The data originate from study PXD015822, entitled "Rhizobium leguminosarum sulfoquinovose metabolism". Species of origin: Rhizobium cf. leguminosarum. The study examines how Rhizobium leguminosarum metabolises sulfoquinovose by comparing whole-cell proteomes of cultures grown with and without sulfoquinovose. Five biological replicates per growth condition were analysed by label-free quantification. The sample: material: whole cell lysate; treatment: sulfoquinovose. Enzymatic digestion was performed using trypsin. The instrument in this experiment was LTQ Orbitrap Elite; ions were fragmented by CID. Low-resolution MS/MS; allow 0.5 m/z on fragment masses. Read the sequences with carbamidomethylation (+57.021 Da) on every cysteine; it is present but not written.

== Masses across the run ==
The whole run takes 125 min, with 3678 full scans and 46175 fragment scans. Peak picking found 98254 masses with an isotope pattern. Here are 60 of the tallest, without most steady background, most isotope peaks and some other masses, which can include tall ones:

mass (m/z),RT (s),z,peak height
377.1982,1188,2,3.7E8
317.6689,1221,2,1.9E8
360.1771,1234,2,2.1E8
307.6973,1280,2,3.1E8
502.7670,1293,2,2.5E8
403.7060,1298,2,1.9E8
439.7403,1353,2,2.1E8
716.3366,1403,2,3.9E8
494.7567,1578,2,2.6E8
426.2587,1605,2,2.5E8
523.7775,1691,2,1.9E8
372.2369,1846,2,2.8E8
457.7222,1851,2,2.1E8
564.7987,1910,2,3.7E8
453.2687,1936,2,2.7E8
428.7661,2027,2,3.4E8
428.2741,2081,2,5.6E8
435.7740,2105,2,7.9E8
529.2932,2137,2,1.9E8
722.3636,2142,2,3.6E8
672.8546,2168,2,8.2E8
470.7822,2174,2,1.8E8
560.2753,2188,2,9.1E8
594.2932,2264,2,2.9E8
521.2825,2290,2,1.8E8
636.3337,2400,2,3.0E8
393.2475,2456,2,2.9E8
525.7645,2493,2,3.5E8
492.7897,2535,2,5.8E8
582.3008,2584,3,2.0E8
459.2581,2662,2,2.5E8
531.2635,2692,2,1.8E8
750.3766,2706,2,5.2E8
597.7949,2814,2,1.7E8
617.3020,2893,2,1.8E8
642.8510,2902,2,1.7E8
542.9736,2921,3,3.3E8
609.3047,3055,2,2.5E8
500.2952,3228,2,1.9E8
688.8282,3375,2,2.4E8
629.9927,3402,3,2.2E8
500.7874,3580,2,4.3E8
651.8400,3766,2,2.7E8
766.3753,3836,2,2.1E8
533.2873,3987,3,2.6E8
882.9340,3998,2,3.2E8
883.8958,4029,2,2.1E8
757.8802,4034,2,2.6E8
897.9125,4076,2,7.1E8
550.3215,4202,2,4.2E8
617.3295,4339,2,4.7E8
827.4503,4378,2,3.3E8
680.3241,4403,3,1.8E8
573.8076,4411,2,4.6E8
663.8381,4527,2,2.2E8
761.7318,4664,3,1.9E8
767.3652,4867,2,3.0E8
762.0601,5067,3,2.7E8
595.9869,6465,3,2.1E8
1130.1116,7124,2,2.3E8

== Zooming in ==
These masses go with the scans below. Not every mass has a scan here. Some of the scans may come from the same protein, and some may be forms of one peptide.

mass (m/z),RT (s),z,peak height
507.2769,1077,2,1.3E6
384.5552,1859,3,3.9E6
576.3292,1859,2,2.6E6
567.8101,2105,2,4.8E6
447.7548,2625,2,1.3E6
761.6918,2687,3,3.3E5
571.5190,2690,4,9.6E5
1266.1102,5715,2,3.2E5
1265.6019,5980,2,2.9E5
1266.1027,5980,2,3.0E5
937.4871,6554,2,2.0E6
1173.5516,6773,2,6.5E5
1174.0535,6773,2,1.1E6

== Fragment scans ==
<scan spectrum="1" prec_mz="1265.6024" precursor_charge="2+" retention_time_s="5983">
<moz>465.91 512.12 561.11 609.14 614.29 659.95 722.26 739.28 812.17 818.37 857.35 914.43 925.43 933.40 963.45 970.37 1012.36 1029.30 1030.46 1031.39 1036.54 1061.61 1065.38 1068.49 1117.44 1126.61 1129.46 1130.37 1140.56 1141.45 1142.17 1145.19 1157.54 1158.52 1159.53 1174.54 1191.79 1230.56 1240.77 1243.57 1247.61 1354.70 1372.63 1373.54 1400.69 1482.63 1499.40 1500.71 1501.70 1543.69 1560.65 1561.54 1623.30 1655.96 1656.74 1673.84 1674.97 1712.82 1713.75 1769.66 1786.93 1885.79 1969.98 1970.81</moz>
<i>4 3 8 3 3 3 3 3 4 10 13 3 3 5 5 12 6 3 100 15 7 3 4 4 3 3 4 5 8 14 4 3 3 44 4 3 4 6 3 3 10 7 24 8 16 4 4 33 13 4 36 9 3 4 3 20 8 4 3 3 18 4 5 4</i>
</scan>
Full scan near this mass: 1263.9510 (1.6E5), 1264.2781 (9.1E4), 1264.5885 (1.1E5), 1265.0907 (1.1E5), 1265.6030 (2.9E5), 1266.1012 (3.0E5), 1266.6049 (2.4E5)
Likeliest peptide: DVEN(deam)GEVIICEIQPDGSISIDAR, very likely, 90%
Protein: Amidophosphoribosyltransferase (purF, A0A179B7Z4, Rhizobium leguminosarum)
Peaks accounted for:
1030.46 → y10
1158.52 → y11
1560.65 → y14
1500.71 → b13
1372.63 → b12
1673.84 → y15
1786.93 → y16
1400.69 → y13
1031.39 → y10 isotope
1141.45 → y11-NH3
1501.70 → b13 isotope
857.35 → b8
970.37 → b9
818.37 → y8
1561.54 → y14 isotope
1674.97 → y15 isotope
561.11 → y5
1140.56 → y11-H2O
1373.54 → b12 isotope
1354.70 → b12-H2O
1036.54 → y19^2+
1012.36 → y10-H2O
1969.98 → b18
933.40 → y9
1130.37 → b10
1970.81 → b18 isotope
1543.69 → y14-NH3
1482.63 → b13-H2O
1885.79 → y17
1159.53 → y11 isotope
1712.82 → b15
1713.75 → b15 isotope
1769.66 → b16

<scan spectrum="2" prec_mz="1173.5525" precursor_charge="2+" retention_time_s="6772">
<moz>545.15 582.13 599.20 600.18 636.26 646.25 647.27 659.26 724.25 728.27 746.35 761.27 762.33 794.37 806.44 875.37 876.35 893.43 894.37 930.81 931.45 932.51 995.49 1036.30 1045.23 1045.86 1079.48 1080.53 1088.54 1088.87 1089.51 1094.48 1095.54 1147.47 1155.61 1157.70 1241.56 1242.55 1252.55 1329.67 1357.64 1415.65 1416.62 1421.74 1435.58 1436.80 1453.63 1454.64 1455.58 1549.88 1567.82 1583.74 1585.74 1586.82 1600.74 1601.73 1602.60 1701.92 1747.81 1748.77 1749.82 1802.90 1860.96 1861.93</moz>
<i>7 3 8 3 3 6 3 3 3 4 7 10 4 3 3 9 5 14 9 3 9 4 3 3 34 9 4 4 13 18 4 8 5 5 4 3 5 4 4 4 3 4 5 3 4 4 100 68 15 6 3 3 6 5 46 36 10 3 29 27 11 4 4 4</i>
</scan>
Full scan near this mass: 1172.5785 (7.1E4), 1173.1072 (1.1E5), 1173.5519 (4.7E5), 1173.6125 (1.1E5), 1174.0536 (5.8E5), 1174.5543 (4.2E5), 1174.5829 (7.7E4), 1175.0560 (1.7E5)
Likeliest peptide: VASPMIFFPDFYGIDTPDADK, near certain, 99%
Protein: Amidophosphoribosyltransferase (purF, A0A179B7Z4, Rhizobium leguminosarum)
Peaks accounted for:
1453.63 → y13
1454.64 → y13 isotope
1600.74 → y14
1601.73 → y14 isotope
1045.23 → y18^2+
1747.81 → y15
1748.77 → y15 isotope
1088.87 → y19^2+
893.43 → b8
761.27 → y7
875.37 → b8-H2O
894.37 → b8 isotope
931.45 → y9
599.20 → b6
1094.48 → y10
545.15 → y5
746.35 → b7
646.25 → y6
1585.74 → b14
1241.56 → y11
1586.82 → b14 isotope
1095.54 → y10 isotope
728.27 → b7-H2O
932.51 → y9 isotope
1435.58 → y13-H2O
1242.55 → y11 isotope
1861.93 → y16 isotope
1860.96 → y16
762.33 → y7 isotope
1415.65 → b12
1252.55 → b11
930.81 → y16^2+
1583.74 → y14-NH3
600.18 → b6 isotope
647.27 → y6 isotope
1567.82 → b14-H2O

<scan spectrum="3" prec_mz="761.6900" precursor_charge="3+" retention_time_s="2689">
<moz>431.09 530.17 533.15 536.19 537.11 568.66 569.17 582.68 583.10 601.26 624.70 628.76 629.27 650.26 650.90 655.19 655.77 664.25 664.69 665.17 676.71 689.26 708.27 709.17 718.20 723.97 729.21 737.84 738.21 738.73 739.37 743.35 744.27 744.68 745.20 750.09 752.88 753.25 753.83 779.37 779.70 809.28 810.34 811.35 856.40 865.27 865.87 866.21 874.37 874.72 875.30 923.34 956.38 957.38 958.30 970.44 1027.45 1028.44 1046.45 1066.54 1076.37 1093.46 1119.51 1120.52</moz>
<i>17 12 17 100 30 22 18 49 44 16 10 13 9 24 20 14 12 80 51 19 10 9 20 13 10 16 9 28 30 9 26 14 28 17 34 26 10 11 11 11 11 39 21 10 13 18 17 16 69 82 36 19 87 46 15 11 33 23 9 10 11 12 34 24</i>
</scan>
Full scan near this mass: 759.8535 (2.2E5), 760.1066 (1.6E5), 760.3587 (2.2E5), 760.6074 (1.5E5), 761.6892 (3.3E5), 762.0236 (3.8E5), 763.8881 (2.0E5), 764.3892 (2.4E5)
Likeliest peptide: NPARPQFTDHYFTGDYPTR, near certain, 98%
Protein: Amidophosphoribosyltransferase (purF, A0A179B7Z4, Rhizobium leguminosarum)
Peaks accounted for:
536.19 → y4 or b5
956.38 → y8
874.37 → y14^2+ or b15^2+
664.69 → b11^2+
582.68 → b10^2+
957.38 → y8 isotope
809.28 → y7
1119.51 → y9
1027.45 → b9
738.21 → b12^2+
1120.52 → y9 isotope
1028.44 → b9 isotope
708.27 → y6
923.34 → y15^2+
865.27 → b15-H2O^2+ or y14-H2O^2+
628.76 → y10^2+

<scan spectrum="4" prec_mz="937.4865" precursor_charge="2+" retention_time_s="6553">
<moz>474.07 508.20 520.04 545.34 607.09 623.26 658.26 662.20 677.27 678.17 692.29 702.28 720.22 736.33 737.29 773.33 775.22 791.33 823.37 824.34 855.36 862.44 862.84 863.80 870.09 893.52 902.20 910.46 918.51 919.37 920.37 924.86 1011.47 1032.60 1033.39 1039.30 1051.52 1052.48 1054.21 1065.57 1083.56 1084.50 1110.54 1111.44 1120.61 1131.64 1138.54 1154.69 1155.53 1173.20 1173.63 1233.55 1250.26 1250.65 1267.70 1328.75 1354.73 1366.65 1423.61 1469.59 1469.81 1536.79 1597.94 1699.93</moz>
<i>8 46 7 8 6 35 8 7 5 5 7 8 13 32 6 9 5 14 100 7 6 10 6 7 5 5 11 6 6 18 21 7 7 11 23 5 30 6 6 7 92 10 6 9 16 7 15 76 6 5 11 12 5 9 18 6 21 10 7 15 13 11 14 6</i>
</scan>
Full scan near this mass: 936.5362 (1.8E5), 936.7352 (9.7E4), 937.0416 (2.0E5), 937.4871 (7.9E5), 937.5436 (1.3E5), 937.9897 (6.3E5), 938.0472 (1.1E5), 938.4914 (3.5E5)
Likeliest peptide: YIGADSLAFLSIDGLYR, near certain, 99%
Protein: Amidophosphoribosyltransferase (purF, A0A179B7Z4, Rhizobium leguminosarum)
Peaks accounted for:
823.37 → y7
1083.56 → y9
1154.69 → y10
508.20 → y4
623.26 → y5
736.33 → y6
1051.52 → b10
1354.73 → y12
920.37 → b9-H2O
919.37 → y8-NH3
1267.70 → y11
1120.61 → b11-H2O
1138.54 → b11
1469.59 → y13
791.33 → b8
1597.94 → y15
720.22 → b7
1233.55 → b12-H2O
1536.79 → b15
1084.50 → y9 isotope
1366.65 → b13
773.33 → b8-H2O
1250.65 → y11-NH3
702.28 → b7-H2O
1423.61 → b14
824.34 → y7 isotope
692.29 → a7
1065.57 → y9-H2O
1155.53 → y10 isotope
1699.93 → b16
918.51 → y8-H2O
910.46 → a9
1052.48 → b10 isotope
1110.54 → a11
737.29 → y6 isotope
607.09 → b6

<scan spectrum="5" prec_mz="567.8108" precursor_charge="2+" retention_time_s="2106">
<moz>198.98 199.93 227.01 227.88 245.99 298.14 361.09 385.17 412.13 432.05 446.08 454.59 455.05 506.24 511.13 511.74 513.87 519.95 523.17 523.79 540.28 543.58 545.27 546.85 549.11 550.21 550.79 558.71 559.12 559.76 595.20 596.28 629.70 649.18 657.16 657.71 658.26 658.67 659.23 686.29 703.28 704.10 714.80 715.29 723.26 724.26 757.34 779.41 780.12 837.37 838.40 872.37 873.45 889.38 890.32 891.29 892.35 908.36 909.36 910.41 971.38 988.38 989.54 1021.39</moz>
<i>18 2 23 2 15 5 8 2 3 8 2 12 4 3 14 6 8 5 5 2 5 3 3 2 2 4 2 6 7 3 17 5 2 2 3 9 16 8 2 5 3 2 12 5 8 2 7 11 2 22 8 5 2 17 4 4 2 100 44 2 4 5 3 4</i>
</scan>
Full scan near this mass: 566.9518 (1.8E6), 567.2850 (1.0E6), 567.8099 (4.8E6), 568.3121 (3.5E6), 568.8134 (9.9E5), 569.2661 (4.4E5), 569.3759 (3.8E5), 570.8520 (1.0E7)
Likeliest peptide: LLANQYADVK, near certain, 99%
Protein: Amidophosphoribosyltransferase (purF, A0A179B7Z4, Rhizobium leguminosarum)
Peaks accounted for:
908.36 → y8
909.36 → y8 isotope
227.01 → b2
837.37 → y7
198.98 → a2
595.20 → y5
889.38 → b8
245.99 → y2
511.13 → y9^2+
454.59 → y8^2+
838.40 → y7 isotope
432.05 → y4
723.26 → y6
361.09 → y3
757.34 → b7-NH3
558.71 → parent-H2O^2+
540.28 → b5
872.37 → b8-NH3
596.28 → y5 isotope
523.17 → b5-NH3
988.38 → b9
686.29 → b6-NH3
298.14 → b3
971.38 → b9-NH3
1021.39 → y9
989.54 → b9 isotope
412.13 → b4
703.28 → b6
873.45 → b8-NH3 isotope
724.26 → y6 isotope

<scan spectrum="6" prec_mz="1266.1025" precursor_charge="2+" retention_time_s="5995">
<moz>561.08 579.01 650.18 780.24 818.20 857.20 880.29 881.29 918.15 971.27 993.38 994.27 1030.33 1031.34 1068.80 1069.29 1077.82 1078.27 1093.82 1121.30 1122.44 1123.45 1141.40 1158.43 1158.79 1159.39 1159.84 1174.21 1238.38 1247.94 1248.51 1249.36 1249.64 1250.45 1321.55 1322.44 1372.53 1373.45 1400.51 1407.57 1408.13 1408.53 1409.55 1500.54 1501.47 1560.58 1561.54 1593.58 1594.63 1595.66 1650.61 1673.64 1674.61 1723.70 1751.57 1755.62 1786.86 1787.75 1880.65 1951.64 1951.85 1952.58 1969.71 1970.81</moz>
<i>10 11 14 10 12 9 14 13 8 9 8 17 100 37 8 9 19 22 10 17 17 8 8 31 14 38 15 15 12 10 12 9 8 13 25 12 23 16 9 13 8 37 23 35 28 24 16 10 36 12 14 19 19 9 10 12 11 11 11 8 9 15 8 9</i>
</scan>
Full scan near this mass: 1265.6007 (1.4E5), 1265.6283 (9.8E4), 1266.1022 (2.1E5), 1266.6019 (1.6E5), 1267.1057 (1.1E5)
Likeliest peptide: DVEN(deam)GEVIICEIQPDGSISIDAR isolated at M+1, likely, 65%
Protein: Amidophosphoribosyltransferase (purF, A0A179B7Z4, Rhizobium leguminosarum), if the peptide is right
Peaks accounted for:
1030.33 → y10
1031.34 → y10 isotope
1500.54 → b13
1158.43 → y11
1501.47 → b13 isotope
1560.58 → y14
1372.53 → b12
1673.64 → y15
1674.61 → y15 isotope
1373.45 → b12 isotope
1561.54 → y14 isotope
818.20 → y8
1787.75 → y16 isotope
1786.86 → y16
1093.82 → y20^2+
561.08 → y5
1751.57 → b16-H2O
1400.51 → y13
1951.85 → b18-H2O
1970.81 → b18 isotope
857.20 → b8
1141.40 → y11-NH3
1969.71 → b18

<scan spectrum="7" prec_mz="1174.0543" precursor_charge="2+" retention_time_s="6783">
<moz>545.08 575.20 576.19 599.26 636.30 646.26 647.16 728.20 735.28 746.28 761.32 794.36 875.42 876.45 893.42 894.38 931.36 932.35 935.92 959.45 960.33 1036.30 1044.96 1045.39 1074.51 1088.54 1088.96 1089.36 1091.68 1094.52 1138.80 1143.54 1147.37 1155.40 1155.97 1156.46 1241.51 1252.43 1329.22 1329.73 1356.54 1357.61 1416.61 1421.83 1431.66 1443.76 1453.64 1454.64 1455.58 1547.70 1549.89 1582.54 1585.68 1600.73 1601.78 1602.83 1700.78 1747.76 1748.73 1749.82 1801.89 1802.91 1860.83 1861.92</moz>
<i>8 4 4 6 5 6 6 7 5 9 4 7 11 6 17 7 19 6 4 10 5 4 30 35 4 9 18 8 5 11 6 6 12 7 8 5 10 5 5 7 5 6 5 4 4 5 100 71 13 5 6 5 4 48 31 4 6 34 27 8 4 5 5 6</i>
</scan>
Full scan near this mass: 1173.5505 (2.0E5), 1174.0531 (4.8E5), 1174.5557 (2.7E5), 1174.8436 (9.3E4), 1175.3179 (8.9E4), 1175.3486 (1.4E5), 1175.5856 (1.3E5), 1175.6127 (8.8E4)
Likeliest peptide: VASPMIFFPDFYGIDTPDADK isolated at M+1, near certain, 99%
Protein: Amidophosphoribosyltransferase (purF, A0A179B7Z4, Rhizobium leguminosarum)
Peaks accounted for:
1453.64 → y13
1454.64 → y13 isotope
1600.73 → y14
1045.39 → y18^2+
1747.76 → y15
1601.78 → y14 isotope
1748.73 → y15 isotope
931.36 → y9
1088.96 → y19^2+
893.42 → b8
875.42 → b8-H2O
1094.52 → y10
1241.51 → y11
746.28 → b7
545.08 → y5
894.38 → b8 isotope
646.26 → y6
1861.92 → y16 isotope
932.35 → y9 isotope
599.26 → b6
1700.78 → b15
876.45 → b8-H2O isotope
1860.83 → y16
1252.43 → b11
1356.54 → y12
1802.91 → b16 isotope
1801.89 → b16
1585.68 → b14
761.32 → y7

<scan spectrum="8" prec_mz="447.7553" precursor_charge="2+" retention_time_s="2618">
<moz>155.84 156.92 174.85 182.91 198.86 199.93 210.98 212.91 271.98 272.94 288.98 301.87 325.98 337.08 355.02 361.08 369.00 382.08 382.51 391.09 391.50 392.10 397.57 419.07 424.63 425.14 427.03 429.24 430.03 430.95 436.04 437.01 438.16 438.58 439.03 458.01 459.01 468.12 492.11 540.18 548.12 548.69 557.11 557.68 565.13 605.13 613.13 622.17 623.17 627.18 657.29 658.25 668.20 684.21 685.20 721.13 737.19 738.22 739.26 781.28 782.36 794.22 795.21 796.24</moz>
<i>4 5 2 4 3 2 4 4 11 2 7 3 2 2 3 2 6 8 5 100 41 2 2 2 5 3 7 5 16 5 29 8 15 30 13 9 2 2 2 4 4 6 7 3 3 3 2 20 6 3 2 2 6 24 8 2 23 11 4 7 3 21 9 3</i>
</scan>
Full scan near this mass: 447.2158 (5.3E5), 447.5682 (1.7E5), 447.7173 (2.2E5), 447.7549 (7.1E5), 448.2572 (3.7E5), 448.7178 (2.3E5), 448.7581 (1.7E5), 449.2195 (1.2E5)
Likeliest peptide: LPGSITIGH, near certain, 99%
Protein: Amidophosphoribosyltransferase (purF, A0A179B7Z4, Rhizobium leguminosarum)
Peaks accounted for:
391.09 → y8^2+
438.58 → parent-H2O^2+
684.21 → y7
382.08 → y8-H2O^2+
685.20 → y7 isotope
781.28 → y8
427.03 → y4
212.91 → y2
540.18 → y5
155.84 → y1
210.98 → b2
355.02 → b4
782.36 → y8 isotope
627.18 → y6
468.12 → b5
325.98 → y3
337.08 → b4-H2O

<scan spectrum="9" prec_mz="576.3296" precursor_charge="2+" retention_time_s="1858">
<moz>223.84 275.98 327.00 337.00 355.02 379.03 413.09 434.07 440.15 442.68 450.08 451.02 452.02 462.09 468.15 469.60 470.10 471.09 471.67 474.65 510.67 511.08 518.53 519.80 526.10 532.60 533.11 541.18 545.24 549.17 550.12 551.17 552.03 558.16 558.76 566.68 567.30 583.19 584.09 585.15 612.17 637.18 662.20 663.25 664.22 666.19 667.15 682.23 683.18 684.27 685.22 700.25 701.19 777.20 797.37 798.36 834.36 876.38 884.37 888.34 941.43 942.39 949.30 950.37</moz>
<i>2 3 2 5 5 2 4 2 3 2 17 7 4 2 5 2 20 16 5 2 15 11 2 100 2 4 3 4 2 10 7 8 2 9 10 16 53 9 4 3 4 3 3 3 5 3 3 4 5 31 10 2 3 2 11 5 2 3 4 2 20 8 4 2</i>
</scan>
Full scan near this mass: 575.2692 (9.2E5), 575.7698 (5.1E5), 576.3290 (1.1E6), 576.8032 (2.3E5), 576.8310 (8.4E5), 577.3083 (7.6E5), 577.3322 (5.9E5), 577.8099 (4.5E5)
Relative to scan 8, the neutral mass is about 257.15 Da heavier. The peaks in common include that scan's b4 and b5. Shifted by that mass: that scan's y1 to 413.09 (y3 here), y2 to 470.10 (y4 here), y3 to 583.19 (y5 here), y4 to 684.27 (y6 here), y5 to 797.37 (y7 here).
Likeliest peptide: LPGSITIGHTR, near certain, 99%
Protein: Amidophosphoribosyltransferase (purF, A0A179B7Z4, Rhizobium leguminosarum)
Peaks accounted for:
519.80 → y10^2+
567.30 → parent-H2O^2+
684.27 → y6
941.43 → y9
470.10 → y4
450.08 → b5-H2O
510.67 → y10-H2O^2+
797.37 → y7
685.22 → y6 isotope
583.19 → y5
942.39 → y9 isotope
551.17 → b6-H2O
451.02 → b5-H2O isotope
468.15 → b5
355.02 → b4
337.00 → b4-H2O
798.36 → y7 isotope
664.22 → b7-H2O
682.23 → b7
541.18 → a6
884.37 → y8
413.09 → y3
584.09 → y5 isotope
275.98 → y2
440.15 → a5
876.38 → b9
666.19 → y6-H2O
552.03 → b6-H2O isotope
327.00 → a4

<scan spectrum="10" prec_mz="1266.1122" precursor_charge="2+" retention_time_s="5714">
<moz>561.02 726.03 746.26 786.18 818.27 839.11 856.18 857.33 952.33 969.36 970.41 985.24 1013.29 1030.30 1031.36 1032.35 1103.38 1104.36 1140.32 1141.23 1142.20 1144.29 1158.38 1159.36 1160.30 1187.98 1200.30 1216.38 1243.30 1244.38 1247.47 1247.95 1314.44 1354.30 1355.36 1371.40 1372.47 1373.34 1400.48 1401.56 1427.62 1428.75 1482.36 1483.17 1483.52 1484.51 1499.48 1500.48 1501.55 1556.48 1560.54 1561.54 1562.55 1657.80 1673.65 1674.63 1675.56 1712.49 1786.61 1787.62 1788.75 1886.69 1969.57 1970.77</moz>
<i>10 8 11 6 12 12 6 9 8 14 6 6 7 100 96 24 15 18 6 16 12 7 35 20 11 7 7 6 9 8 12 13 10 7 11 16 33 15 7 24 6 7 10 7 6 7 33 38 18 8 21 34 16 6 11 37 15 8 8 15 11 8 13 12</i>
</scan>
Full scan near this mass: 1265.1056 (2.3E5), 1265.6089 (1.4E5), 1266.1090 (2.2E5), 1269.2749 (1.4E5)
Likeliest peptide: DVEN(deam)GEVIICEIQPDGSISIDAR isolated at M+1, likely, 80%; DVENGEVIICEIQ(deam)PDGSISIDAR isolated at M+1, long shot, 10%
Protein: Amidophosphoribosyltransferase (purF, A0A179B7Z4, Rhizobium leguminosarum)
Peaks accounted for, taking the likeliest candidate:
1030.30 → y10
1500.48 → b13
1158.38 → y11
1372.47 → b12
1560.54 → y14
1159.36 → y11 isotope
1501.55 → b13 isotope
1373.34 → b12 isotope
818.27 → y8
839.11 → b8-H2O
1355.36 → b12-NH3
1673.65 → y15
561.02 → y5
857.33 → b8
952.33 → b9-H2O
726.03 → b7-H2O
1712.49 → b15
1786.61 → y16
1013.29 → y10-NH3
1400.48 → y13
1140.32 → y11-H2O

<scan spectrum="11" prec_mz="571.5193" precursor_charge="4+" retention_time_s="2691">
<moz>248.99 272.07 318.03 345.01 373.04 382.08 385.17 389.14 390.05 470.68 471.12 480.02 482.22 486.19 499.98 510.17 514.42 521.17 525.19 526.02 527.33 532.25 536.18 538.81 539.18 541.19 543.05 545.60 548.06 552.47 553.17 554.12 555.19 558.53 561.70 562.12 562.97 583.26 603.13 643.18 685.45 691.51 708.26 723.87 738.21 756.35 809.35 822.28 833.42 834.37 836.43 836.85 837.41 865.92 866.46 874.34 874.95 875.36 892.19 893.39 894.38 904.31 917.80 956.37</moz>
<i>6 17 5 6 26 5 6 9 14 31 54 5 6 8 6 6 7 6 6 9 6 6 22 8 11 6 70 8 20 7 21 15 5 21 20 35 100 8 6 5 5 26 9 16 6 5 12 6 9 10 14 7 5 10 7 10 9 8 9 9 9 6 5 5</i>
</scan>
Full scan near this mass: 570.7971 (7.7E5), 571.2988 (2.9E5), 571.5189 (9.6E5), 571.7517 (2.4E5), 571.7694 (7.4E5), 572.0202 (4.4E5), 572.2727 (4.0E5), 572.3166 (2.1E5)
Same neutral mass as scan 3, in a different charge state and at about the same time. Recurring here: that scan's y6, y7 and y8.
Likeliest peptide: NPARPQFTDHYFTGDYPTR, very likely, 95%
Protein: Amidophosphoribosyltransferase (purF, A0A179B7Z4, Rhizobium leguminosarum)
Peaks accounted for:
373.04 → y3
691.51 → y17^3+
536.18 → y4 or b5
723.87 → y18^3+
809.35 → y7
874.34 → y14^2+ or b15^2+
389.14 → b10^3+
894.38 → b8-H2O
526.02 → b13^3+
708.26 → y6
956.37 → y8

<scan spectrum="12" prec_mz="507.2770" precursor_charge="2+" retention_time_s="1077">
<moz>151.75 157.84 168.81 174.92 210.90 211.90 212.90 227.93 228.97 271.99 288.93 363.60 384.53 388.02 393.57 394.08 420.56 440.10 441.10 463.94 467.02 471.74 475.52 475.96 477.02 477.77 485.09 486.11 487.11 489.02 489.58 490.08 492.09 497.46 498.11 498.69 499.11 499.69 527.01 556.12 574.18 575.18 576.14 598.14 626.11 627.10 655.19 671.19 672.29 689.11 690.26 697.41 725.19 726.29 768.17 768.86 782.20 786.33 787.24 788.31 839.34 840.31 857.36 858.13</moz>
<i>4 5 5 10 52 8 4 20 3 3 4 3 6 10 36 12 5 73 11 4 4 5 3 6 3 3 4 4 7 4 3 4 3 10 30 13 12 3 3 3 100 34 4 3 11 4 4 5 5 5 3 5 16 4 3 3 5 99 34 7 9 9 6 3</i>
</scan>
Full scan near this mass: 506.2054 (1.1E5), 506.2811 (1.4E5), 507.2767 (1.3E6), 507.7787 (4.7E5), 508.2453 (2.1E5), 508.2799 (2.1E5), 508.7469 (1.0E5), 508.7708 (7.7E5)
Likeliest peptide: ARPDSVVGGR, near certain, 99%
Protein: Amidophosphoribosyltransferase (purF, A0A179B7Z4, Rhizobium leguminosarum)
Peaks accounted for:
574.18 → y6
786.33 → y8
440.10 → b4
210.90 → b2-NH3
393.57 → y8^2+
575.18 → y6 isotope
787.24 → y8 isotope
498.11 → parent-H2O^2+
227.93 → b2
725.19 → b7
441.10 → b4 isotope
626.11 → b6
388.02 → y4
174.92 → y1
839.34 → b9
487.11 → y5
782.20 → b8
689.11 → y7
671.19 → y7-H2O
627.10 → b6 isotope
726.29 → b7 isotope
288.93 → y3
556.12 → y6-H2O
527.01 → b5
271.99 → y3-NH3
690.26 → y7 isotope
768.17 → y8-H2O
598.14 → a6

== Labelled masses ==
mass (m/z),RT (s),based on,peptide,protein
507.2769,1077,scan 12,ARPDSVVGGR,purF
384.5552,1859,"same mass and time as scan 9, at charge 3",LPGSITIGHTR,purF
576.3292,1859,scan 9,LPGSITIGHTR,purF
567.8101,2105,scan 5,LLANQYADVK,purF
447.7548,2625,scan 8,LPGSITIGH,purF
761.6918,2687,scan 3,NPARPQFTDHYFTGDYPTR,purF
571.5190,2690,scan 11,NPARPQFTDHYFTGDYPTR,purF
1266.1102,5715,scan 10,DVEN(deam)GEVIICEIQPDGSISIDAR isolated at M+1 (uncertain),purF
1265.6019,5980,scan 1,DVEN(deam)GEVIICEIQPDGSISIDAR,purF
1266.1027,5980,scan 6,DVEN(deam)GEVIICEIQPDGSISIDAR isolated at M+1 (uncertain),"purF, if the peptide is right"
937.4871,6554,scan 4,YIGADSLAFLSIDGLYR,purF
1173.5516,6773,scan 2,VASPMIFFPDFYGIDTPDADK,purF
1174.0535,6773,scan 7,VASPMIFFPDFYGIDTPDADK isolated at M+1,purF

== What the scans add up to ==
- Scans 1, 2, 3, 4, 5, 7, 8, 9, 10, 11 and 12: 8 peptides of Amidophosphoribosyltransferase (purF, A0A179B7Z4, Rhizobium leguminosarum). These scans cover residues 84-94, 229-251, 270-279, 399-429, 434-450 and 458-476 of its 496 residues. Scan 6 may belong here too.